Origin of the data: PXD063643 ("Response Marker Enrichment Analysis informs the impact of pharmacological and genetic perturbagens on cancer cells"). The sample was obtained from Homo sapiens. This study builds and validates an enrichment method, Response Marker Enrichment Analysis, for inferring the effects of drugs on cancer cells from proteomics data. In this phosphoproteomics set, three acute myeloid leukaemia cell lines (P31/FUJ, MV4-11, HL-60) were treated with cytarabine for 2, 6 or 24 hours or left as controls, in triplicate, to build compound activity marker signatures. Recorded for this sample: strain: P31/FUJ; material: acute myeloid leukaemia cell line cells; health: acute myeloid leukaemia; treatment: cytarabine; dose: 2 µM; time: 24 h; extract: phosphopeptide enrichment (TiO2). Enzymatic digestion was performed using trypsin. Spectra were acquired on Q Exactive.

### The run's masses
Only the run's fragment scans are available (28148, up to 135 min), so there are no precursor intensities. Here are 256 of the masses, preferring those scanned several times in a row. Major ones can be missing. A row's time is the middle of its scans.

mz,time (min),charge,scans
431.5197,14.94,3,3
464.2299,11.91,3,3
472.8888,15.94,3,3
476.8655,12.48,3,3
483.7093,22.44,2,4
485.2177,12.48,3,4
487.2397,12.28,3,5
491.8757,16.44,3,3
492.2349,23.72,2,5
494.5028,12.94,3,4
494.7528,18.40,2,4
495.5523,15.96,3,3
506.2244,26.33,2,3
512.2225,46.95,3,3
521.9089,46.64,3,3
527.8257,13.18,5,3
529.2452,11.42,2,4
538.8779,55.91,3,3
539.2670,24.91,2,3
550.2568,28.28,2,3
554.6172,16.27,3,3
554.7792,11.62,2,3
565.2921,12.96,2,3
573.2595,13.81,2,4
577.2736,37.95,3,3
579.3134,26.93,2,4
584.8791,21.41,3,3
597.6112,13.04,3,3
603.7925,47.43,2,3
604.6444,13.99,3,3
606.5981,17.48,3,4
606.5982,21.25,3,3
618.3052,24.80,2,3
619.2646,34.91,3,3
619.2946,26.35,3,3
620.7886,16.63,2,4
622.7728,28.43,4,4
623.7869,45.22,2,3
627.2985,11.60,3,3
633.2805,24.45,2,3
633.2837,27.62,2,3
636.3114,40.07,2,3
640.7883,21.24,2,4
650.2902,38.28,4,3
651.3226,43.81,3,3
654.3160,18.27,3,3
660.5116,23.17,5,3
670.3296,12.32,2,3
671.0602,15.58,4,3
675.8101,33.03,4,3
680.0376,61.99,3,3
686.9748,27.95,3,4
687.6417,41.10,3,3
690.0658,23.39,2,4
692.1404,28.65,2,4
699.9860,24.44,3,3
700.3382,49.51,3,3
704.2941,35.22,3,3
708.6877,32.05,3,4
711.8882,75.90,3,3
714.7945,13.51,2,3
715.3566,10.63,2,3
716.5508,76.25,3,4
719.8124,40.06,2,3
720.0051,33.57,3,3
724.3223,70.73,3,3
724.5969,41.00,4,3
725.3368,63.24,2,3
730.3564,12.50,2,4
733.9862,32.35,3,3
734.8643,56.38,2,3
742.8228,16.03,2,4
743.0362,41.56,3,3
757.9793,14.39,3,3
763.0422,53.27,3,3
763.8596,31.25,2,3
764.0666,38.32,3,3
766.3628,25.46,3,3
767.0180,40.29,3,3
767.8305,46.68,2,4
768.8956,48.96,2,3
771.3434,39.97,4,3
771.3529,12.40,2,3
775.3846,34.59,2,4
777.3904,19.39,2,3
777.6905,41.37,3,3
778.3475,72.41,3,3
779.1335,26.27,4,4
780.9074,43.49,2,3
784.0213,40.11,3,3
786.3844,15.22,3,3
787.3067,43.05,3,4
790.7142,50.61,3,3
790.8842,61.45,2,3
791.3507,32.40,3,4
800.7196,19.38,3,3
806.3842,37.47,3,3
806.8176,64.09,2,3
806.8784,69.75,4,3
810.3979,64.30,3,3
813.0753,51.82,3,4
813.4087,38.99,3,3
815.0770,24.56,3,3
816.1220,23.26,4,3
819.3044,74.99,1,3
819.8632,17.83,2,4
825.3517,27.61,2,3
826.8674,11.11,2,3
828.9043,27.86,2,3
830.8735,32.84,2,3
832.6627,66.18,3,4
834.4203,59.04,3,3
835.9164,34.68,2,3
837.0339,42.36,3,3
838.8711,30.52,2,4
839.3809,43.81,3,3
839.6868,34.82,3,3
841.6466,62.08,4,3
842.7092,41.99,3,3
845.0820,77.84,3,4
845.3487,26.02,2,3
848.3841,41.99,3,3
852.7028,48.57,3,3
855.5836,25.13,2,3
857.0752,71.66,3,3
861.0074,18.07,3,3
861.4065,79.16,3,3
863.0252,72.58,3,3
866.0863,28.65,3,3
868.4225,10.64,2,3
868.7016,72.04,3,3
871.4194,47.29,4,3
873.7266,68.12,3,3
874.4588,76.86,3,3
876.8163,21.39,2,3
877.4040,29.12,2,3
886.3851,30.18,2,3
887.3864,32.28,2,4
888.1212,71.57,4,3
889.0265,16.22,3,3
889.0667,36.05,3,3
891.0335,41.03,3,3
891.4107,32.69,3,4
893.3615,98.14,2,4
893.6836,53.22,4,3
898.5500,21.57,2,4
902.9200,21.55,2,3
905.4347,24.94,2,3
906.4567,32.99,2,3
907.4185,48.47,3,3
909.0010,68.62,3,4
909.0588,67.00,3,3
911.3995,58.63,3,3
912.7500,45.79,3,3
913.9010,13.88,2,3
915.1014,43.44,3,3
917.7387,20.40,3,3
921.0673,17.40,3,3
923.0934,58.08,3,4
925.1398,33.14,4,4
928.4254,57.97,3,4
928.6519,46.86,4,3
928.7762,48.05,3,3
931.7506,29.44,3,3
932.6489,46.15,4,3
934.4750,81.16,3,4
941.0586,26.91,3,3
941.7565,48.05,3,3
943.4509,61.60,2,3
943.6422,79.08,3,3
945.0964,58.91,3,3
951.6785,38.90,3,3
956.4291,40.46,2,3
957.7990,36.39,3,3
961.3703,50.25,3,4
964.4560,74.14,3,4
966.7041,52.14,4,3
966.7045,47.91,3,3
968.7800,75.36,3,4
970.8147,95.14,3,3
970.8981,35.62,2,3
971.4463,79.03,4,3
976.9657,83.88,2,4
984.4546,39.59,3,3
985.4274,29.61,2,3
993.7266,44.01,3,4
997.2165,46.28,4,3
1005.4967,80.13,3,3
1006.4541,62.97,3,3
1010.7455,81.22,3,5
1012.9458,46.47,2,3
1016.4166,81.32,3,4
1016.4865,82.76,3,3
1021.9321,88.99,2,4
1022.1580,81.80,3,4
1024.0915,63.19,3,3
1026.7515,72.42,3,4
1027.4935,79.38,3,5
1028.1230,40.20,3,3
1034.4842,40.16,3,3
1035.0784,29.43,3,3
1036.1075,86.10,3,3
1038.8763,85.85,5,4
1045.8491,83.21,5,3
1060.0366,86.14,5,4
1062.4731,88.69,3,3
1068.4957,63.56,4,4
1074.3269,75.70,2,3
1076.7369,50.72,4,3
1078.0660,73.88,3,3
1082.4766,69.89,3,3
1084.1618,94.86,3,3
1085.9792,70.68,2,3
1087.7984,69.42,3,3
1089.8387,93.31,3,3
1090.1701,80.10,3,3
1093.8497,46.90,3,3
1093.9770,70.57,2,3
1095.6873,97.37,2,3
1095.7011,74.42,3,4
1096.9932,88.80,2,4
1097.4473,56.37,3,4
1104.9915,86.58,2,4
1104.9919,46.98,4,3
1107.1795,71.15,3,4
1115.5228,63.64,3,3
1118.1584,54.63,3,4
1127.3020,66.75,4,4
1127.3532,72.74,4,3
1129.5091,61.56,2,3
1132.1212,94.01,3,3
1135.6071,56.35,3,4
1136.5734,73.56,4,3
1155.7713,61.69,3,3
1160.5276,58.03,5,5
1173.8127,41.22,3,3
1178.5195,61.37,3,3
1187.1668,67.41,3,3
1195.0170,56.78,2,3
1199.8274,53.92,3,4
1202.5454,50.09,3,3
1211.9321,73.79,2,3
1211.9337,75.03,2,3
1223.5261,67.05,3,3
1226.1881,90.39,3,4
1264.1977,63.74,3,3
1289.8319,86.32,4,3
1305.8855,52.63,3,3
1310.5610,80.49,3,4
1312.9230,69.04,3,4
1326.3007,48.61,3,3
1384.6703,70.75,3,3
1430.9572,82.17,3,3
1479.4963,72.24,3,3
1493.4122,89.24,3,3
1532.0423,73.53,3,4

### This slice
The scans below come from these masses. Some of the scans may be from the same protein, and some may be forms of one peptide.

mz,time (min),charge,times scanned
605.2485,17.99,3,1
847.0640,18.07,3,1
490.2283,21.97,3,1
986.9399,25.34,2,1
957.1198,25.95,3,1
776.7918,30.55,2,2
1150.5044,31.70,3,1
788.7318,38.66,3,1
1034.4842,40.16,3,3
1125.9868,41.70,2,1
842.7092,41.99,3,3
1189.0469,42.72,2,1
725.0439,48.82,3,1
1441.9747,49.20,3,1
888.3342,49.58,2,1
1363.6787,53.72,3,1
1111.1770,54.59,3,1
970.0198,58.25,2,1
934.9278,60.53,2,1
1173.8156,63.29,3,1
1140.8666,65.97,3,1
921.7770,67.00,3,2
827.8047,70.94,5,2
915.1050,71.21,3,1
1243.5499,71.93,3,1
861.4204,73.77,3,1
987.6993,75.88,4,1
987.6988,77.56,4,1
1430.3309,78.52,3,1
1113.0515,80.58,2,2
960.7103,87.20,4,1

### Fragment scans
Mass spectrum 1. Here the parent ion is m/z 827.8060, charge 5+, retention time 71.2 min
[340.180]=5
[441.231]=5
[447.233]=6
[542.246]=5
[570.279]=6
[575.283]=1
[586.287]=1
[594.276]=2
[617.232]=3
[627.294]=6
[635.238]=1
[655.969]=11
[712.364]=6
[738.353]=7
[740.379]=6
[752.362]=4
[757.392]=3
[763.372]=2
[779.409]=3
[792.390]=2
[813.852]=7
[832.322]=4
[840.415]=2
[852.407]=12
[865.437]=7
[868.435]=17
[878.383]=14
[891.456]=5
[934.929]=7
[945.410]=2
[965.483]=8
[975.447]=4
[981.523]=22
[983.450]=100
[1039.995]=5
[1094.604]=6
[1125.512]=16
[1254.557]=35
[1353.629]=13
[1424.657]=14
Interpretation: IIPTLEEGLQLPS[Phospho]PTATSQLPLESDAVEC[Carbamidomethyl]LNYQHYK - low; IIPTLEEGLQLPSPTATS[Phospho]QLPLESDAVEC[Carbamidomethyl]LNYQHYK - very low; IIPTLEEGLQLPSPT[Phospho]ATSQLPLESDAVEC[Carbamidomethyl]LNYQHYK - very low; IIPTLEEGLQLPSPTAT[Phospho]SQLPLESDAVEC[Carbamidomethyl]LNYQHYK - very low
Protein: Heterogeneous nuclear ribonucleoprotein K (HNRNPK, P61978)
Peak assignments for the leading candidate:
  441.231 int PTLE
  447.233 y3+
  542.246 int PLESD
  570.279 int PTLEE
  575.283 y4+
  627.294 int PTLEEG
  635.238 int PS[Phospho]PTAT
  655.969 y16+++
  738.353 y5+
  813.852 y13++
  852.407 y6+
  878.383 y14++
  934.929 y15++
  965.483 y7+
  983.450 y16++
  1039.995 y17++
  1094.604 b10+
  1125.512 y8+
  1254.557 y9+
  1353.629 y10+
  1424.657 y11+

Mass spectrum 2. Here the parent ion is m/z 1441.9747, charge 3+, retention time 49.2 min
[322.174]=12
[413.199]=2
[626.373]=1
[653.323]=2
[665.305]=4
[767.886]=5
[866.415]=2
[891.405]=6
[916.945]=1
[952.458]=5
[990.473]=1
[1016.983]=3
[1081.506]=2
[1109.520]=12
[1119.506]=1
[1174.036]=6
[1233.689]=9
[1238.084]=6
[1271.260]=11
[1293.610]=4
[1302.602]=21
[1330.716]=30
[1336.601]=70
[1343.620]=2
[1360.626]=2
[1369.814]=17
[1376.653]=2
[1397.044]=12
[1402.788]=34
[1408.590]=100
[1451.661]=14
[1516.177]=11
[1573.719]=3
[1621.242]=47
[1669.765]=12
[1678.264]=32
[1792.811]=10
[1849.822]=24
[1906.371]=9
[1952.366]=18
Interpretation: SEPVINNDNPLES[Phospho]NDEKEGQEATC[Carbamidomethyl]SRPQIVPEPMDFR isolated at M+2 - high
Protein: Nuclear autoantigen Sp-100 (SP100, P23497)
Peak assignments:
  413.199 b4+
  653.323 int PVINND
  665.305 y5+
  866.415 y14++
  891.405 y7+
  916.945 y15++
  952.458 y16++
  990.473 y8+
  1016.983 y17++
  1109.520 y19++
  1174.036 y20++
  1238.084 y21++
  1293.610 y22-H2O++
  1302.602 y22++
  1451.661 y25-H3PO4++
  1516.177 y26-H3PO4++
  1621.242 y28-H3PO4++
  1678.264 y29-H3PO4++
  1792.811 y31-H3PO4++
  1849.822 y32-H3PO4++
  1906.371 y33-H3PO4++

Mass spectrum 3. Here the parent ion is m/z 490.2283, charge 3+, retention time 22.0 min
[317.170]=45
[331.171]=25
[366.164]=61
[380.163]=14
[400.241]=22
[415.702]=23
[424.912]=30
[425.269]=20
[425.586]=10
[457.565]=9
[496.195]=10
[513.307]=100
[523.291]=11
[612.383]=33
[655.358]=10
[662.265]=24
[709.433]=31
Interpretation: ARST[Phospho]PS[Phospho]PVLQPR - low; ARS[Phospho]TPS[Phospho]PVLQPR - very low; ARS[Phospho]T[Phospho]PSPVLQPR - very low
Protein: Histone-lysine N-methyltransferase, H3 lysine-79 specific (DOT1L, Q8TEK3)
Peak assignments for the leading candidate:
  380.163 b7-H3PO4++
  457.565 precursor-H3PO4+++
  496.195 b4+
  513.307 y4+
  612.383 y5+
  662.265 b6-H3PO4+
  709.433 y6+

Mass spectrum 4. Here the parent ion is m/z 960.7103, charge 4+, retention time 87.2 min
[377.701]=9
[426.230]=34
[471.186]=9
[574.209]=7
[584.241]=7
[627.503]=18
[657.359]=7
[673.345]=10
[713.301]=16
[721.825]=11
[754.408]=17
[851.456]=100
Interpretation: EIDLESIFSLNPDLVPDEEIEPS[Phospho]PETPPPPASSAK - low; EIDLESIFSLNPDLVPDEEIEPSPET[Phospho]PPPPASSAK - very low
Protein: Kinesin-like protein KIF2A (KIF2A, O00139), if the peptide is right
Peak assignments for the leading candidate:
  377.701 y8++
  426.230 y9++
  657.359 y7+
  713.301 y14-NH3++
  721.825 y14++
  754.408 y8+
  851.456 y9+

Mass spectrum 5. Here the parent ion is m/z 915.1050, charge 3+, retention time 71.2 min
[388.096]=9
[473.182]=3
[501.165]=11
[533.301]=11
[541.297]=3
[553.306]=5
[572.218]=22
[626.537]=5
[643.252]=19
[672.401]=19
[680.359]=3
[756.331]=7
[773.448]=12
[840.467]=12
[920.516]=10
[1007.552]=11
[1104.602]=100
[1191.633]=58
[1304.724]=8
Interpretation: GNSSS[Phospho]PAPAASITSMLSPSFTPTSVIR - low; GNSS[Phospho]SPAPAASITSMLSPSFTPTSVIR - very low; GNS[Phospho]SSPAPAASITSMLSPSFTPTSVIR - very low; GNSSSPAPAAS[Phospho]ITSMLSPSFTPTSVIR - very low
Protein: Eukaryotic translation initiation factor 4E transporter (EIF4ENIF1, Q9NRA8), if the peptide is right
Peak assignments for the leading candidate:
  541.297 int PAASIT
  672.401 y6+
  773.448 y7+
  920.516 y8+
  1007.552 y9+
  1104.602 y10+
  1191.633 y11+
  1304.724 y12+

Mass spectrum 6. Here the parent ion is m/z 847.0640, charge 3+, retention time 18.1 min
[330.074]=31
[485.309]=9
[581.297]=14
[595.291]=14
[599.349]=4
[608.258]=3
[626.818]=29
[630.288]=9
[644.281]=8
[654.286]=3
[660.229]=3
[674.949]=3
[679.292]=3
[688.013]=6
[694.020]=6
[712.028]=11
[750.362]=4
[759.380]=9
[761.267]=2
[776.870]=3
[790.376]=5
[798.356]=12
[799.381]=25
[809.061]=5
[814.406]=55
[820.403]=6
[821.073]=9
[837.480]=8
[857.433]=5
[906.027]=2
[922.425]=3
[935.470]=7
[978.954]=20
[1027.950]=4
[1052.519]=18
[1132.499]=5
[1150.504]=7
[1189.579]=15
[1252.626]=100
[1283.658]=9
Interpretation: RAS[Phospho]AAAAAGGGATGHPGGGQGAENPAGLK - low
Protein: Sperm-associated antigen 1 (SPAG1, Q07617), if the peptide is right
Peak assignments:
  485.309 y5+
  595.291 b15-H3PO4++
  599.349 y6+
  608.258 b6+
  626.818 y14++
  644.281 b15++
  679.292 b7+
  814.406 precursor-H3PO4+++
  922.425 y22-NH3++
  978.954 b24-H3PO4++
  1027.950 b24++
  1052.519 b14-H3PO4+
  1132.499 b14-H2O+
  1150.504 b14+
  1189.579 b15-H3PO4+
  1252.626 y14+

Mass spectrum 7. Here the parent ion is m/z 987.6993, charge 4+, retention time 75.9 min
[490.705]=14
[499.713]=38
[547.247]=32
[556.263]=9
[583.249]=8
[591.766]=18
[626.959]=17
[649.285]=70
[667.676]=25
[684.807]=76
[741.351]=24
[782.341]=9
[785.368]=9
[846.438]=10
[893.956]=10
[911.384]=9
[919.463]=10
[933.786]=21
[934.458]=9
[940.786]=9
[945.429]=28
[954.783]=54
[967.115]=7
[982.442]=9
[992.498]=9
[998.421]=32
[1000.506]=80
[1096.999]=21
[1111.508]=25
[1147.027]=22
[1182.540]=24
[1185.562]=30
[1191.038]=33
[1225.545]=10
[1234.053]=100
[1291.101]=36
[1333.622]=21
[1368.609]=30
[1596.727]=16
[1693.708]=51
Interpretation: KHSDNEAESIADALSSTSNILASEFFEEEKQES[Phospho]PK - fairly high
Protein: PHD finger protein 3 (PHF3, Q92576)
Peak assignments:
  490.705 b9-H2O++
  499.713 b9++
  547.247 b10-H2O++
  556.263 b10++
  591.766 b11++
  649.285 b12++
  684.807 b13++
  741.351 b14++
  782.341 b7+
  911.384 b8+
  998.421 b9+
  1111.508 b10+
  1147.027 y19++
  1182.540 b11+
  1225.545 y21-NH3++
  1234.053 y21++
  1368.609 b13+
  1693.708 y13+

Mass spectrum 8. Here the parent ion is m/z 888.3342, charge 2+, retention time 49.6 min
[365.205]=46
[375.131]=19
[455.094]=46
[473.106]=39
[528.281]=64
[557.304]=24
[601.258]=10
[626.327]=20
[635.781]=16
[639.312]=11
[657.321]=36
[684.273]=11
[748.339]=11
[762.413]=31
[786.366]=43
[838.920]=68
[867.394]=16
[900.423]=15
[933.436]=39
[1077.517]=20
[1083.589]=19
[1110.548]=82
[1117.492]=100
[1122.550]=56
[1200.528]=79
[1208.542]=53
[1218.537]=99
Interpretation: NANC[Carbamidomethyl]TS[Phospho]DFEEYFAK - fairly high; NANC[Carbamidomethyl]T[Phospho]SDFEEYFAK - very low
Protein: Zinc finger E-box-binding homeobox 2 (ZEB2, O60315)
Peak assignments for the leading candidate:
  528.281 y4+
  639.312 y5-H2O+
  657.321 y5+
  786.366 y6+
  933.436 y7+
  1117.492 y9-H3PO4+
  1218.537 y10-H3PO4+

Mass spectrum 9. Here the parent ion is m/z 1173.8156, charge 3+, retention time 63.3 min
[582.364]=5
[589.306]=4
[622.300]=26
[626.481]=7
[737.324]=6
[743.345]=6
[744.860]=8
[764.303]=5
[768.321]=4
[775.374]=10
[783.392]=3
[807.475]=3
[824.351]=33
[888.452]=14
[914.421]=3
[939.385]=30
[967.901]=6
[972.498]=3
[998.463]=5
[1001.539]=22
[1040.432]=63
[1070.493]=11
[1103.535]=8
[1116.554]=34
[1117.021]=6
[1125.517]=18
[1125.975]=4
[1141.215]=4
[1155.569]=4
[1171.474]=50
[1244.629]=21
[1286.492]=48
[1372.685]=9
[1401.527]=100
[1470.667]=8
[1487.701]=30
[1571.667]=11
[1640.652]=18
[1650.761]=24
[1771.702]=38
Interpretation: KQGFQGELLDGAQDYMS[Phospho]GLDDMTDSDSC[Carbamidomethyl]LSR - high
Protein: Zinc finger E-box-binding homeobox 2 (ZEB2, O60315)
Peak assignments:
  589.306 b5+
  622.300 y5+
  737.324 y6+
  775.374 b7+
  824.351 y7+
  888.452 b8+
  939.385 y8+
  1001.539 b9+
  1040.432 y9+
  1116.554 b10+
  1155.569 b11-H2O+
  1171.474 y10+
  1244.629 b12+
  1286.492 y11+
  1372.685 b13+
  1401.527 y12+
  1470.667 b14-NH3+
  1487.701 b14+
  1640.652 y15-H3PO4+
  1650.761 b15+
  1771.702 y16-H3PO4+

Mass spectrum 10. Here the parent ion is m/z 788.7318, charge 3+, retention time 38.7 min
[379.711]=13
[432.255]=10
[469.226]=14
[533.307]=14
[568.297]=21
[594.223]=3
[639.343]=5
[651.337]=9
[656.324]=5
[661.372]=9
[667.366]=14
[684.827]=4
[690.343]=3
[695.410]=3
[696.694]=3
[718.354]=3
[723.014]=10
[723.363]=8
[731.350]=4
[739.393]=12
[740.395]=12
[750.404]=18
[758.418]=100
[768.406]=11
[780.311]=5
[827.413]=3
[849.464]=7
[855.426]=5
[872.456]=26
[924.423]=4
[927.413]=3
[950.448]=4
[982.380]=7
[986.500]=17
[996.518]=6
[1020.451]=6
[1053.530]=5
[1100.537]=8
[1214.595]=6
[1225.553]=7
Interpretation: VPEIEVTVEGPNNNNPQTSAVR - high
Protein: General transcription factor II-I (GTF2I, P78347)
Peak assignments:
  379.711 y7++
  432.255 y4+
  469.226 int PEIE
  533.307 y5+
  568.297 b5+
  656.324 y12++
  661.372 y6+
  667.366 b6+
  684.827 y13++
  740.395 y7-H2O+
  750.404 b7-H2O+
  758.418 y7+
  768.406 b7+
  849.464 b8-H2O+
  855.426 y8-NH3+
  872.456 y8+
  986.500 y9+
  996.518 b9+
  1053.530 b10+
  1100.537 y10+
  1214.595 y11+

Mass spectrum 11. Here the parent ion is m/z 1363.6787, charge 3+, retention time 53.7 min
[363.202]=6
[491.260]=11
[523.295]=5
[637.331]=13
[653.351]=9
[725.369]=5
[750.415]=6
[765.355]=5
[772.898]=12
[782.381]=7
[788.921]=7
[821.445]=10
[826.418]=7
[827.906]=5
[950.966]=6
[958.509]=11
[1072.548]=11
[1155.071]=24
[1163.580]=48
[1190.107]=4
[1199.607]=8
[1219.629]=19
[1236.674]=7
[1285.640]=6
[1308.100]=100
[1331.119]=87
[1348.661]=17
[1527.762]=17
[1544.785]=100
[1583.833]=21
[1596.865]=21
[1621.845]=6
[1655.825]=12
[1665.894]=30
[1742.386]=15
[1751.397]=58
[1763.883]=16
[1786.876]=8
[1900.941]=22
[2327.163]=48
Interpretation: S[Phospho]PPVQPHTPVTISLGTAPSLQNNQPVEFNHAINYVNK - medium; SPPVQPHT[Phospho]PVTISLGTAPSLQNNQPVEFNHAINYVNK - very low
Protein: Paired amphipathic helix protein Sin3a (SIN3A, Q96ST3)
Peak assignments for the leading candidate:
  363.202 b4-H3PO4+
  491.260 b5-H3PO4+
  523.295 y4+
  637.331 y5+
  725.369 b7-H3PO4+
  750.415 y6+
  772.898 y13++
  821.445 y7+
  826.418 b8-H3PO4+
  950.966 y16++
  958.509 y8+
  1072.548 y9+
  1155.071 y20-NH3++
  1163.580 y20++
  1190.107 y21-H2O++
  1219.629 y10+
  1236.674 b12-H3PO4+
  1348.661 y11+
  1527.762 y13-NH3+
  1544.785 y13+
  1655.825 y14-NH3+
  1665.894 b17-H3PO4+
  1742.386 y32-NH3++
  1763.883 b17+
  1786.876 y15+
  1900.941 y16+

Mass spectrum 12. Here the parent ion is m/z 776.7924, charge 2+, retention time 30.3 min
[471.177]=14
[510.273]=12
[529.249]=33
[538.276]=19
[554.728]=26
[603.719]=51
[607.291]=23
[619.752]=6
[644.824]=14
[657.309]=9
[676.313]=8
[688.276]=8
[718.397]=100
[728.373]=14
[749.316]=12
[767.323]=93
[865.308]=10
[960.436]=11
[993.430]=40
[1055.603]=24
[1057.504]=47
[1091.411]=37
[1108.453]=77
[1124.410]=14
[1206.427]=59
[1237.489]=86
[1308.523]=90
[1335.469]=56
Interpretation: LTWHS[Phospho]C[Carbamidomethyl]PEDEAQ - fairly high
Protein: Chromobox protein homolog 3 (CBX3, Q13185)
Peak assignments:
  538.276 b4+
  554.728 b9-H3PO4++
  603.719 b9++
  607.291 b5-H3PO4+
  688.276 y6+
  767.323 b6-H3PO4+
  865.308 b6+
  993.430 b8-H3PO4+
  1091.411 b8+
  1108.453 b9-H3PO4+
  1206.427 b9+
  1237.489 b10-H3PO4+
  1308.523 b11-H3PO4+
  1335.469 b10+

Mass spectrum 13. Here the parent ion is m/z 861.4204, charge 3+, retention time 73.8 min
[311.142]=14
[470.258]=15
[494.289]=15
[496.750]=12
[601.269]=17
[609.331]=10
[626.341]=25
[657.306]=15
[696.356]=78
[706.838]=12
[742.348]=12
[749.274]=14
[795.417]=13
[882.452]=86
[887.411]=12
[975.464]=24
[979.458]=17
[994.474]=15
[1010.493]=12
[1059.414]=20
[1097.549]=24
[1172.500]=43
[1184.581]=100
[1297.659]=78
Interpretation: YFPSSS[Phospho]PVNILLSSQSVSDTFVK - medium; YFPSS[Phospho]SPVNILLSSQSVSDTFVK - very low; YFPS[Phospho]SSPVNILLSSQSVSDTFVK - very low
Protein: Probable helicase senataxin (SETX, Q7Z333)
Peak assignments for the leading candidate:
  311.142 b2+
  494.289 y4+
  496.750 y9-H2O++
  609.331 y5+
  696.356 y6+
  795.417 y7+
  882.452 y8+
  1059.414 b9+
  1097.549 y10+
  1172.500 b10+
  1184.581 y11+
  1297.659 y12+

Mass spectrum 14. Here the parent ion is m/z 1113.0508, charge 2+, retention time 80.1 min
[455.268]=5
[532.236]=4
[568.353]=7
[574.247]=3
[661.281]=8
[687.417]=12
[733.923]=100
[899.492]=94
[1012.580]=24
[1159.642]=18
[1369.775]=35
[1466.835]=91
Interpretation: SFS[Phospho]LDEPPLFIPDNIATIR - low; S[Phospho]FSLDEPPLFIPDNIATIR - low
Protein: PHD finger protein 3 (PHF3, Q92576)
Peak assignments for the leading candidate:
  455.268 int PPLF
  532.236 b5-H3PO4+
  568.353 int PPLFI
  661.281 b6-H3PO4+
  687.417 y6+
  733.923 y13++
  899.492 y8+
  1012.580 y9+
  1159.642 y10+
  1369.775 y12+
  1466.835 y13+

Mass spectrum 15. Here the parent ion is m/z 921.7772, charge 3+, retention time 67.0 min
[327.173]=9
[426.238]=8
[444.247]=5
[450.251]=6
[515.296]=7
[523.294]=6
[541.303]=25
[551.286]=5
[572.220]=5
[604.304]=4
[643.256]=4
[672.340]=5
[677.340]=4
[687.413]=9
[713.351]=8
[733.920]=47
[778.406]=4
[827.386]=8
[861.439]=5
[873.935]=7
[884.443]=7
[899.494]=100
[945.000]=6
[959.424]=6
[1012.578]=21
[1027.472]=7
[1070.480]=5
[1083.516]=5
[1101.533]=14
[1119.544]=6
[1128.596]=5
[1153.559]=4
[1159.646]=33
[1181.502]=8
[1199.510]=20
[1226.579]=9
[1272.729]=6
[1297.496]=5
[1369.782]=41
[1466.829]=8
Interpretation: RSS[Phospho]KS[Phospho]FSLDEPPLFIPDNIATIR - very low; RSS[Phospho]KSFS[Phospho]LDEPPLFIPDNIATIR - very low; RSSKS[Phospho]FS[Phospho]LDEPPLFIPDNIATIR - very low; RS[Phospho]SKS[Phospho]FSLDEPPLFIPDNIATIR - very low
Protein: PHD finger protein 3 (PHF3, Q92576), if the peptide is right
Peak assignments for the leading candidate:
  450.251 y8++
  687.413 y6+
  733.920 y13++
  827.386 b14-H3PO4++
  899.494 y8+
  1012.578 y9+
  1159.646 y10+
  1199.510 b10-H3PO4+
  1272.729 y11+
  1297.496 b10+
  1369.782 y12+
  1466.829 y13+

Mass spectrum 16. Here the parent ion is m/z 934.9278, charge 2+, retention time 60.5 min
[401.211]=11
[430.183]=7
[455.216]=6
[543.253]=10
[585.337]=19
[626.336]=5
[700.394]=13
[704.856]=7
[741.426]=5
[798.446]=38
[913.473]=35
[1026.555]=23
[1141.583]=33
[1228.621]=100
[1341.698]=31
Interpretation: S[Phospho]LSC[Carbamidomethyl]LSDLDGGVALEPR - low; SLS[Phospho]C[Carbamidomethyl]LSDLDGGVALEPR - low
Protein: Protein phosphatase 1 regulatory subunit 3D (PPP1R3D, O95685)
Peak assignments for the leading candidate:
  401.211 y3+
  543.253 b5-H3PO4+
  585.337 y5+
  741.426 y7+
  798.446 y8+
  913.473 y9+
  1026.555 y10+
  1141.583 y11+
  1228.621 y12+
  1341.698 y13+

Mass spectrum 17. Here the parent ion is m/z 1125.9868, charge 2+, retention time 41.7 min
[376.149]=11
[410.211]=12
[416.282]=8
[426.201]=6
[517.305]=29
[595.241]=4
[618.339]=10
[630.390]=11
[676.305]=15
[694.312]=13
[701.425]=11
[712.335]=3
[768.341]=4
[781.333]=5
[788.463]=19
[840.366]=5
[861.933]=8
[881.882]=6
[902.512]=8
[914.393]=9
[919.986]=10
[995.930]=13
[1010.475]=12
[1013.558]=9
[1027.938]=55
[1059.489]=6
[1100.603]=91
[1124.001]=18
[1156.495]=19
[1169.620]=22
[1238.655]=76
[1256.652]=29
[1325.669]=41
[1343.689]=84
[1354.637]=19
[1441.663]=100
Interpretation: TGSS[Phospho]PNSVSSS[Phospho]PTNSAITQLR - low; TGS[Phospho]SPNSVSSS[Phospho]PTNSAITQLR - very low; T[Phospho]GSSPNSVSSS[Phospho]PTNSAITQLR - very low
Protein: Zinc finger E-box-binding homeobox 2 (ZEB2, O60315)
Peak assignments for the leading candidate:
  517.305 y4+
  630.390 y5+
  701.425 y6+
  712.335 b8-H3PO4+
  788.463 y7+
  902.512 y8+
  1100.603 y10+
  1169.620 y11-H3PO4+
  1256.652 y12-H3PO4+
  1343.689 y13-H3PO4+
  1354.637 y12+
  1441.663 y13+

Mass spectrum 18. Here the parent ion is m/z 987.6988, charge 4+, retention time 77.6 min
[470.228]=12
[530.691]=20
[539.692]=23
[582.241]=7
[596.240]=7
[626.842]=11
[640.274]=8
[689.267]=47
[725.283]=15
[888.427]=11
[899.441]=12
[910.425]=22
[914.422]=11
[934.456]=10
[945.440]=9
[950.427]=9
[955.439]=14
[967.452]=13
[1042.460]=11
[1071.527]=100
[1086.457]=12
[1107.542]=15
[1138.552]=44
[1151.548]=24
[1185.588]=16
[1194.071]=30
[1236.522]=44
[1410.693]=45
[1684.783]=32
Interpretation: KHS[Phospho]DNEAESIADALSSTSNILASEFFEEEKQESPK - very low; KHSDNEAES[Phospho]IADALSSTSNILASEFFEEEKQESPK - very low
Protein: PHD finger protein 3 (PHF3, Q92576), if the peptide is right
Peak assignments for the leading candidate:
  530.691 b9-H2O++
  539.692 b9++
  596.240 b10++
  640.274 b12-H3PO4++
  689.267 b12++
  899.441 y15++
  1194.071 y21++
  1684.783 y14+

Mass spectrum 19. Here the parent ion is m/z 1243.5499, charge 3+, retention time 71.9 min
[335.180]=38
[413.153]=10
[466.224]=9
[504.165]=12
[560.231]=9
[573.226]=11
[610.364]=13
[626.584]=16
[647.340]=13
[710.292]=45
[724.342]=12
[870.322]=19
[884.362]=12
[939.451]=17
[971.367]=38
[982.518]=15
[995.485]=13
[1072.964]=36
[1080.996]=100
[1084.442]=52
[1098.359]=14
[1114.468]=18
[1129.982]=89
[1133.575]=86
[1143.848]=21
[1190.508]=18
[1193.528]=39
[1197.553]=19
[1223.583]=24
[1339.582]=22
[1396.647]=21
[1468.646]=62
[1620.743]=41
Interpretation: LGTPEANGQEENDLPPGT[Phospho]PDAFAQLLTC[Carbamidomethyl]PYC[Carbamidomethyl]DR isolated at M+2 - low
Protein: Zinc finger E-box-binding homeobox 2 (ZEB2, O60315), if the peptide is right
Peak assignments:
  710.292 y5+
  870.322 y6+
  971.367 y7+
  1072.964 y18-NH3++
  1080.996 y19-H3PO4++
  1084.442 y8+
  1129.982 y19++
  1197.553 y9+
  1396.647 y11+
  1468.646 b14+

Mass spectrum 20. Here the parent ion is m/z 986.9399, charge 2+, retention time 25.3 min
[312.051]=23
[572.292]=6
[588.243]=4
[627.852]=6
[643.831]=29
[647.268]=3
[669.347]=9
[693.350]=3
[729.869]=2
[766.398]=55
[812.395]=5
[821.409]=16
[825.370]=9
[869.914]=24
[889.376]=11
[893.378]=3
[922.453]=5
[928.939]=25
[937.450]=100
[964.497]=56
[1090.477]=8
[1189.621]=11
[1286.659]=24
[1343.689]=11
Interpretation: YS[Phospho]PSNGPPQPTPPPHYR isolated at M+1 - fairly high
Protein: Protein CBFA2T3 (CBFA2T3, O75081)
Peak assignments:
  572.292 y4+
  588.243 b6-H3PO4+
  643.831 y11++
  669.347 y5+
  766.398 y6+
  812.395 y15-H2O++
  821.409 y15++
  937.450 precursor-H3PO4++
  964.497 y8+
  1189.621 y10+
  1286.659 y11+
  1343.689 y12+

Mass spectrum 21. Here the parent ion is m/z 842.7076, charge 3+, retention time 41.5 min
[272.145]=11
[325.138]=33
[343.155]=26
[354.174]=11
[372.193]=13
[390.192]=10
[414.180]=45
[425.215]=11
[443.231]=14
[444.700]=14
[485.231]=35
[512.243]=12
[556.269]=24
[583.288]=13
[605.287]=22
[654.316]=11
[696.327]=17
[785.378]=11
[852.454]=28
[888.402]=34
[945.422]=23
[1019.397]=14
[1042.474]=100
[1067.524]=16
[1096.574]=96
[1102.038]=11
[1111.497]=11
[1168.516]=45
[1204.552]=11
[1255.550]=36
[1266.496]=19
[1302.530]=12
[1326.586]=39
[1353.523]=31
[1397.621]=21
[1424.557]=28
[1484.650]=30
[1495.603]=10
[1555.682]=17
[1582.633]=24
Interpretation: no peptide assigned

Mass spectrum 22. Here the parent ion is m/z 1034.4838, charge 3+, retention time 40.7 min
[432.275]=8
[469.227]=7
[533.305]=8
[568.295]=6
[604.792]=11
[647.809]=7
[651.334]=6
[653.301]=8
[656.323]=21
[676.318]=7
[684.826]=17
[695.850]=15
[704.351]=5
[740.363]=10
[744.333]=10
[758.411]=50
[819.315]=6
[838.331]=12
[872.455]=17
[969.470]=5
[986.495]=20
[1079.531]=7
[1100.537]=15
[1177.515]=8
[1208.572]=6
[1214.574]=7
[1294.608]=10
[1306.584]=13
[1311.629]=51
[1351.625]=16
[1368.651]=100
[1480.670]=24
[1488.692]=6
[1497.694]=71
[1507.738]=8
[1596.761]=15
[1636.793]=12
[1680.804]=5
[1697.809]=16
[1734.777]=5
Relative to scan 10, the neutral mass is about 737.26 Da heavier. Shared peaks include that scan's y5+, y7+, y8+, y9+, y10+, y11+, y12++ and y13++.
Interpretation: S[Phospho]PGSNSKVPEIEVTVEGPNNNNPQTSAVR - medium; SPGSNS[Phospho]KVPEIEVTVEGPNNNNPQTSAVR - very low; SPGS[Phospho]NSKVPEIEVTVEGPNNNNPQTSAVR - very low
Protein: General transcription factor II-I (GTF2I, P78347)
Peak assignments for the leading candidate:
  469.227 int PEIE
  533.305 y5+
  568.295 int PEIEV
  647.809 y12-NH3++
  656.323 y12++
  676.318 y13-NH3++
  684.826 y13++
  704.351 b14-H3PO4++
  744.333 b14-H2O++
  758.411 y7+
  872.455 y8+
  969.470 y9-NH3+
  986.495 y9+
  1100.537 y10+
  1214.574 y11+
  1294.608 y12-NH3+
  1311.629 y12+
  1351.625 y13-NH3+
  1368.651 y13+
  1480.670 y14-NH3+
  1497.694 y14+
  1596.761 y15+
  1697.809 y16+

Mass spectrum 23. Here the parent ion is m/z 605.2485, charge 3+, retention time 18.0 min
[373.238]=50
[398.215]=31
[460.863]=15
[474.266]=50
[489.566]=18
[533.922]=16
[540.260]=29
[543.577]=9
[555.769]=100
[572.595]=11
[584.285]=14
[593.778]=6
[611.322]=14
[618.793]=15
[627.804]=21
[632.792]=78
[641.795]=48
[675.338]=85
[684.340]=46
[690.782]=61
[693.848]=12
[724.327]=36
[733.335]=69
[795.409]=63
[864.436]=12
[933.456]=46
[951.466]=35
Interpretation: SYIS[Phospho]PHSS[Phospho]PSHTPTR - fairly high
Protein: Autophagy-related protein 2 homolog B (ATG2B, Q96BY7)
Peak assignments:
  398.215 y7++
  474.266 y4+
  572.595 precursor-H3PO4+++
  611.322 y5+
  733.335 y13-H3PO4++
  795.409 y7+
  864.436 y8-H3PO4+
  951.466 y9-H3PO4+

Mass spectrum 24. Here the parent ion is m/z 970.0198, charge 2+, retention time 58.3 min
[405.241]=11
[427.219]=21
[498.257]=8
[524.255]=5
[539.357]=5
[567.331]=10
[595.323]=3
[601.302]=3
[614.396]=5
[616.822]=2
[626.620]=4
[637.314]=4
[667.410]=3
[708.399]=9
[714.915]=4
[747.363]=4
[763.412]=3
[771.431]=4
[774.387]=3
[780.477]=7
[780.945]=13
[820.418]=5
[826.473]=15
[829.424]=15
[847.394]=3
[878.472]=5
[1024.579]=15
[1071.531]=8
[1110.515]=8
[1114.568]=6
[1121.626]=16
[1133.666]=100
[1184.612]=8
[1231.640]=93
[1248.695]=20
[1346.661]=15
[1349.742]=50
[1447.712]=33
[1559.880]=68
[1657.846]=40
Interpretation: PLAPITDPQQLQLS[Phospho]PLK - high
Protein: Ribonucleoside-diphosphate reductase subunit M2 (RRM2, P31350)
Peak assignments:
  427.219 int PITD
  524.255 y4+
  539.357 y5-H3PO4+
  567.331 y10-H3PO4++
  667.410 y6-H3PO4+
  708.399 b7+
  820.418 y14-H2O++
  829.424 y14++
  878.472 y7+
  1133.666 y10-H3PO4+
  1231.640 y10+
  1248.695 y11-H3PO4+
  1346.661 y11+
  1349.742 y12-H3PO4+
  1447.712 y12+
  1559.880 y14-H3PO4+
  1657.846 y14+

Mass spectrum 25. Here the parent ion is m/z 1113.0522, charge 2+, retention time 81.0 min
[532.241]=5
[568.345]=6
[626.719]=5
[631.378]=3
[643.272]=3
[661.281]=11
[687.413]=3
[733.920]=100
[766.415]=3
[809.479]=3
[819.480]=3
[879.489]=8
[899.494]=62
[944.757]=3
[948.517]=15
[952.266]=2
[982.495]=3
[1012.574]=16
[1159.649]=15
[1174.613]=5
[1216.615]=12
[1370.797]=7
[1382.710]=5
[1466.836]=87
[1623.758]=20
Interpretation: S[Phospho]FSLDEPPLFIPDNIATIR - low; SFS[Phospho]LDEPPLFIPDNIATIR - low
Protein: PHD finger protein 3 (PHF3, Q92576)
Peak assignments for the leading candidate:
  532.241 b5-H3PO4+
  568.345 int PPLFI
  661.281 b6-H3PO4+
  687.413 y6+
  733.920 y13++
  899.494 y8+
  1012.574 y9+
  1159.649 y10+
  1466.836 y13+

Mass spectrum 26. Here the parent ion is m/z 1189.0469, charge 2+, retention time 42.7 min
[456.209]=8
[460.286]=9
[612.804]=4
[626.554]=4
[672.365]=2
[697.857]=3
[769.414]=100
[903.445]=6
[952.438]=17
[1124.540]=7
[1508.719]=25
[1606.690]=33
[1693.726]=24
Interpretation: DVATSPISPTENNTT[Phospho]PPDALTR - medium; DVATSPISPTENNT[Phospho]TPPDALTR - very low; DVATSPISPT[Phospho]ENNTTPPDALTR - very low
Protein: Serine/threonine-protein kinase PAK 1 (PAK1, Q13153)
Peak assignments for the leading candidate:
  456.209 b5-H2O+
  460.286 y4+
  672.365 y6+
  769.414 y7+
  903.445 y17-H3PO4++
  952.438 y17++
  1508.719 y14-H3PO4+
  1606.690 y14+
  1693.726 y15+

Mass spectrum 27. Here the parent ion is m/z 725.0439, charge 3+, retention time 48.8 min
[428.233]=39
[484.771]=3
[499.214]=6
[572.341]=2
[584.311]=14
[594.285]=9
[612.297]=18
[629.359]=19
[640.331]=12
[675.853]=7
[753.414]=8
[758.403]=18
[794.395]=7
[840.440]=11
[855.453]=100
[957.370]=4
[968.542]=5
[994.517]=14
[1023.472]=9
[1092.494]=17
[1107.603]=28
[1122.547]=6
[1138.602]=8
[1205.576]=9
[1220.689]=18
Interpretation: S[Phospho]VSLVKDEPGLLPEGGSALPK - low; SVS[Phospho]LVKDEPGLLPEGGSALPK - low
Protein: NHS-like protein 2 (NHSL2, Q5HYW2)
Peak assignments for the leading candidate:
  428.233 y9++
  484.771 y10++
  499.214 int PEGGSA
  572.341 y6+
  594.285 b11-H2O++
  629.359 y7+
  758.403 y8+
  840.440 b8-H3PO4+
  855.453 y9+
  968.542 y10+
  994.517 b10-H3PO4+
  1092.494 b10+
  1107.603 b11-H3PO4+
  1205.576 b11+
  1220.689 b12-H3PO4+

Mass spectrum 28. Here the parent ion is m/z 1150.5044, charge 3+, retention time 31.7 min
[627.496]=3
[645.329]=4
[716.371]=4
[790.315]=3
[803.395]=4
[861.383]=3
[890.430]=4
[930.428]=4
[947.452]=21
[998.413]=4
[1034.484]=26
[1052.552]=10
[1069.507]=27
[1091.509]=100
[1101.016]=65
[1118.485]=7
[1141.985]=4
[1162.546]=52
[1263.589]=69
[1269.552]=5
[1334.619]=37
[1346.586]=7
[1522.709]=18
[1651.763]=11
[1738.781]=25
Interpretation: TSSHS[Phospho]PIKNTAES[Phospho]PISESTATAGSGSSANLDAGR isolated at M+1 - very low; T[Phospho]SSHSPIKNTAES[Phospho]PISESTATAGSGSSANLDAGR isolated at M+1 - very low; TSS[Phospho]HSPIKNTAES[Phospho]PISESTATAGSGSSANLDAGR isolated at M+1 - very low; TS[Phospho]SHSPIKNTAES[Phospho]PISESTATAGSGSSANLDAGR isolated at M+1 - very low
Protein: NHS-like protein 2 (NHSL2, Q5HYW2), if the peptide is right
Peak assignments for the leading candidate:
  645.329 y6+
  716.371 y7+
  790.315 b7+
  803.395 y8+
  861.383 y19-NH3++
  890.430 y9+
  930.428 y10-NH3+
  947.452 y10+
  998.413 b18-H2O++
  1034.484 y11+
  1091.509 y12+
  1162.546 y13+
  1263.589 y14+
  1334.619 y15+
  1522.709 y17+
  1651.763 y18+
  1738.781 y19+

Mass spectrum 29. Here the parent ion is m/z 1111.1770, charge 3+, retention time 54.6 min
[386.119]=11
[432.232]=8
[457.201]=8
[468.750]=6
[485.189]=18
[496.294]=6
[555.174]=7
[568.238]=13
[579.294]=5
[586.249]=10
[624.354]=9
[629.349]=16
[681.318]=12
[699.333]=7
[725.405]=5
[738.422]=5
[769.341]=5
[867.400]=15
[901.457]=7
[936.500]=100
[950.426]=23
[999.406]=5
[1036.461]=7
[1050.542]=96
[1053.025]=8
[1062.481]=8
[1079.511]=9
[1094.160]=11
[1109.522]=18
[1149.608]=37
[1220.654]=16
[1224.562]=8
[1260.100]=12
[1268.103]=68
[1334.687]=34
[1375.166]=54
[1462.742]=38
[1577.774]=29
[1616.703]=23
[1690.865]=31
Interpretation: SNS[Phospho]DVTISDIDAEDVLDQNAVNPNTGAALHR - medium; S[Phospho]NSDVTISDIDAEDVLDQNAVNPNTGAALHR - very low
Protein: Signal-induced proliferation-associated 1-like protein 2 (SIPA1L2, Q9P2F8)
Peak assignments for the leading candidate:
  468.750 y9++
  496.294 y4+
  586.249 b6-H3PO4+
  624.354 y6+
  699.333 b7-H3PO4+
  725.405 y7+
  936.500 y9+
  1050.542 y10+
  1053.025 y20++
  1149.608 y11+
  1220.654 y12+
  1268.103 y24++
  1334.687 y13+
  1375.166 y26++
  1462.742 y14+
  1577.774 y15+
  1690.865 y16+

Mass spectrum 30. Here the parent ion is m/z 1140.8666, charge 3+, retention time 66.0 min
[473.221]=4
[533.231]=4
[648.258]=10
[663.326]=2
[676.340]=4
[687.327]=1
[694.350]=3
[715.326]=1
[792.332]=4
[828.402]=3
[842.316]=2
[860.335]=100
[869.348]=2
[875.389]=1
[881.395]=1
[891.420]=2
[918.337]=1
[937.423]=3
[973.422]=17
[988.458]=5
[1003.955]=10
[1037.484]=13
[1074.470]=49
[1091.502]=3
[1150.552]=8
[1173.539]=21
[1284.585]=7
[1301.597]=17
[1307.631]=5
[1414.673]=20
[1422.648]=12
Interpretation: INSS[Phospho]PNVNTTASGVEDLNIIQVTIPDDDNER - medium; INS[Phospho]SPNVNTTASGVEDLNIIQVTIPDDDNER - very low
Protein: General transcription factor II-I (GTF2I, P78347)
Peak assignments for the leading candidate:
  533.231 y4+
  648.258 y5+
  694.350 b7-H3PO4+
  792.332 b7+
  860.335 y7+
  973.422 y8+
  1074.470 y9+
  1173.539 y10+
  1301.597 y11+
  1414.673 y12+

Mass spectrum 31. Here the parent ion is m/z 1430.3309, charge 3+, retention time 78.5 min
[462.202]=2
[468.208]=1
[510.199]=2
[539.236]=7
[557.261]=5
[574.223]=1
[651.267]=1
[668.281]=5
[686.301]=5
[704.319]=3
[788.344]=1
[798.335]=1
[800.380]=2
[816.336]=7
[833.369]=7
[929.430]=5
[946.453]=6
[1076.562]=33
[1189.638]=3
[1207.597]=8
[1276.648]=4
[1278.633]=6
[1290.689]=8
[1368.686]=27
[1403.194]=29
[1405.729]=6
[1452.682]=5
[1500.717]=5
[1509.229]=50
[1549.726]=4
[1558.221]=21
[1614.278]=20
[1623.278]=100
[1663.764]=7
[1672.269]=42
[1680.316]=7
Interpretation: ELENAEFIPMPDS[Phospho]PSPLSAAFSESEKDTLPYEELQGLK - medium; ELENAEFIPMPDSPS[Phospho]PLSAAFSESEKDTLPYEELQGLK - very low
Protein: Serine/threonine-protein kinase Nek9 (NEK9, Q8TD19)
Peak assignments for the leading candidate:
  462.202 int NAEF
  468.208 b4-H2O+
  557.261 b5+
  668.281 b6-H2O+
  686.301 b6+
  816.336 b7-NH3+
  833.369 b7+
  929.430 b8-NH3+
  946.453 b8+
  1076.562 y9+
  1189.638 y10+
  1276.648 y23++
  1290.689 y11+
  1368.686 y25++
  1403.194 y26-H3PO4++
  1405.729 y12+
  1500.717 y27-H2O++
  1509.229 y28-H3PO4++
  1549.726 y28-NH3++
  1558.221 y28++
  1623.278 y30-H3PO4++
  1663.764 y30-NH3++
  1672.269 y30++

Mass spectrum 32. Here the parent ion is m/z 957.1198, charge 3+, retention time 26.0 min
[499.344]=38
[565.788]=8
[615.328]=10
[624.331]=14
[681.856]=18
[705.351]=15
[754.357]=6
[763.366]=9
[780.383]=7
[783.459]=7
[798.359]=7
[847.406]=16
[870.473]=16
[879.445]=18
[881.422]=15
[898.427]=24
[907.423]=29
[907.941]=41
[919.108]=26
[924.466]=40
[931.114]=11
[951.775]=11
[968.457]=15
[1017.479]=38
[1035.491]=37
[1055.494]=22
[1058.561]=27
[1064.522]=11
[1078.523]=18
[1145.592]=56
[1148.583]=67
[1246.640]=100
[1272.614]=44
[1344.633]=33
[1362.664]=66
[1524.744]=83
Interpretation: KVTGTEGSSSTLVDYTSTSSTGGS[Phospho]PVRK - fairly high
Protein: E3 ubiquitin-protein ligase RBBP6 (RBBP6, Q7Z6E9)
Peak assignments:
  499.344 y4+
  565.788 b12-H2O++
  615.328 b13-H2O++
  624.331 b13++
  705.351 y6-H2O+
  754.357 y14++
  763.366 b15++
  780.383 y7+
  783.459 y8-H3PO4+
  847.406 b9+
  870.473 y9-H3PO4+
  881.422 y8+
  907.941 b18++
  924.466 precursor-H3PO4+++
  968.457 y9+
  1017.479 b11-H2O+
  1035.491 b11+
  1055.494 y10+
  1058.561 y11-H3PO4+
  1078.523 y22-H3PO4++
  1145.592 y12-H3PO4+
  1148.583 b12+
  1246.640 y13-H3PO4+
  1272.614 y26-H3PO4++
  1344.633 y13+
  1362.664 b14+
  1524.744 y15-H3PO4+

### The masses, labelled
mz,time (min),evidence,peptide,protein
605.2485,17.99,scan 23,SYIS[Phospho]PHSS[Phospho]PSHTPTR,ATG2B
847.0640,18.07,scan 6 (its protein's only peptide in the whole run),RAS[Phospho]AAAAAGGGATGHPGGGQGAENPAGLK (uncertain),"SPAG1, if the peptide is right (rests on one peptide)"
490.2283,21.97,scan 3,ARST[Phospho]PS[Phospho]PVLQPR (site uncertain),DOT1L
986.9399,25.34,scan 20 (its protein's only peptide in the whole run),YS[Phospho]PSNGPPQPTPPPHYR isolated at M+1,CBFA2T3 (rests on one peptide)
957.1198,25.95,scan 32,KVTGTEGSSSTLVDYTSTSSTGGS[Phospho]PVRK,RBBP6
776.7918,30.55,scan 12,LTWHS[Phospho]C[Carbamidomethyl]PEDEAQ,CBX3
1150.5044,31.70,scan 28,TSSHS[Phospho]PIKNTAES[Phospho]PISESTATAGSGSSANLDAGR isolated at M+1 (only a guess),"NHSL2, if the peptide is right"
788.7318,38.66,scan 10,VPEIEVTVEGPNNNNPQTSAVR,GTF2I
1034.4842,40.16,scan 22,S[Phospho]PGSNSKVPEIEVTVEGPNNNNPQTSAVR (site uncertain),GTF2I
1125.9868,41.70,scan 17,TGSS[Phospho]PNSVSSS[Phospho]PTNSAITQLR (site uncertain),ZEB2
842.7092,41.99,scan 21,unknown,-
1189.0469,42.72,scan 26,DVATSPISPTENNTT[Phospho]PPDALTR (site uncertain),PAK1
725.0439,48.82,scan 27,S[Phospho]VSLVKDEPGLLPEGGSALPK (site uncertain),NHSL2
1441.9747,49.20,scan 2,SEPVINNDNPLES[Phospho]NDEKEGQEATC[Carbamidomethyl]SRPQIVPEPMDFR isolated at M+2,SP100
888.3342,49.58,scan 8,NANC[Carbamidomethyl]TS[Phospho]DFEEYFAK (site uncertain),ZEB2
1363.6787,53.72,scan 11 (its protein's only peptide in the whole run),S[Phospho]PPVQPHTPVTISLGTAPSLQNNQPVEFNHAINYVNK (site uncertain),SIN3A (rests on one peptide)
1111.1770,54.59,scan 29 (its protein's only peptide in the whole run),SNS[Phospho]DVTISDIDAEDVLDQNAVNPNTGAALHR (site uncertain),SIPA1L2 (rests on one peptide)
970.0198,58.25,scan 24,PLAPITDPQQLQLS[Phospho]PLK,RRM2
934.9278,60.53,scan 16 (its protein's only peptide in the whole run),S[Phospho]LSC[Carbamidomethyl]LSDLDGGVALEPR (site uncertain),PPP1R3D (rests on one peptide)
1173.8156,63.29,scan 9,KQGFQGELLDGAQDYMS[Phospho]GLDDMTDSDSC[Carbamidomethyl]LSR,ZEB2
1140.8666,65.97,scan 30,INSS[Phospho]PNVNTTASGVEDLNIIQVTIPDDDNER (site uncertain),GTF2I
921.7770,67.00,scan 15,RSS[Phospho]KS[Phospho]FSLDEPPLFIPDNIATIR (only a guess),"PHF3, if the peptide is right"
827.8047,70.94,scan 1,IIPTLEEGLQLPS[Phospho]PTATSQLPLESDAVEC[Carbamidomethyl]LNYQHYK (site uncertain),HNRNPK
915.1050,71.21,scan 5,GNSSS[Phospho]PAPAASITSMLSPSFTPTSVIR (only a guess),"EIF4ENIF1, if the peptide is right"
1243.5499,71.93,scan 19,LGTPEANGQEENDLPPGT[Phospho]PDAFAQLLTC[Carbamidomethyl]PYC[Carbamidomethyl]DR isolated at M+2 (uncertain),"ZEB2, if the peptide is right"
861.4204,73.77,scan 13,YFPSSS[Phospho]PVNILLSSQSVSDTFVK (site uncertain),SETX
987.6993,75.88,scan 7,KHSDNEAESIADALSSTSNILASEFFEEEKQES[Phospho]PK,PHF3
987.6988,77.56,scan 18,KHS[Phospho]DNEAESIADALSSTSNILASEFFEEEKQESPK (only a guess),"PHF3, if the peptide is right"
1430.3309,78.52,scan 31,ELENAEFIPMPDS[Phospho]PSPLSAAFSESEKDTLPYEELQGLK (site uncertain),NEK9
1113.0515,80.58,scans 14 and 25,S[Phospho]FSLDEPPLFIPDNIATIR (site uncertain),PHF3
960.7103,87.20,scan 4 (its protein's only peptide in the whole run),EIDLESIFSLNPDLVPDEEIEPS[Phospho]PETPPPPASSAK (only a guess),"KIF2A, if the peptide is right (rests on one peptide)"

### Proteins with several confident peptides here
- Scans 7, 14 and 25: 2 peptides of PHD finger protein 3 (PHF3, Q92576). These scans cover residues 680-698 and 1146-1180 of its 2039 residues. Scans 15 and 18 may belong here too.
- Scans 8, 9 and 17: 3 peptides of Zinc finger E-box-binding homeobox 2 (ZEB2, O60315). These scans cover residues 137-150, 350-370 and 958-988 of its 1214 residues. Scan 19 may belong here too.
- Scans 10, 22 and 30: 3 peptides of General transcription factor II-I (GTF2I, P78347). These scans cover residues 674-702 and 828-858 of its 998 residues.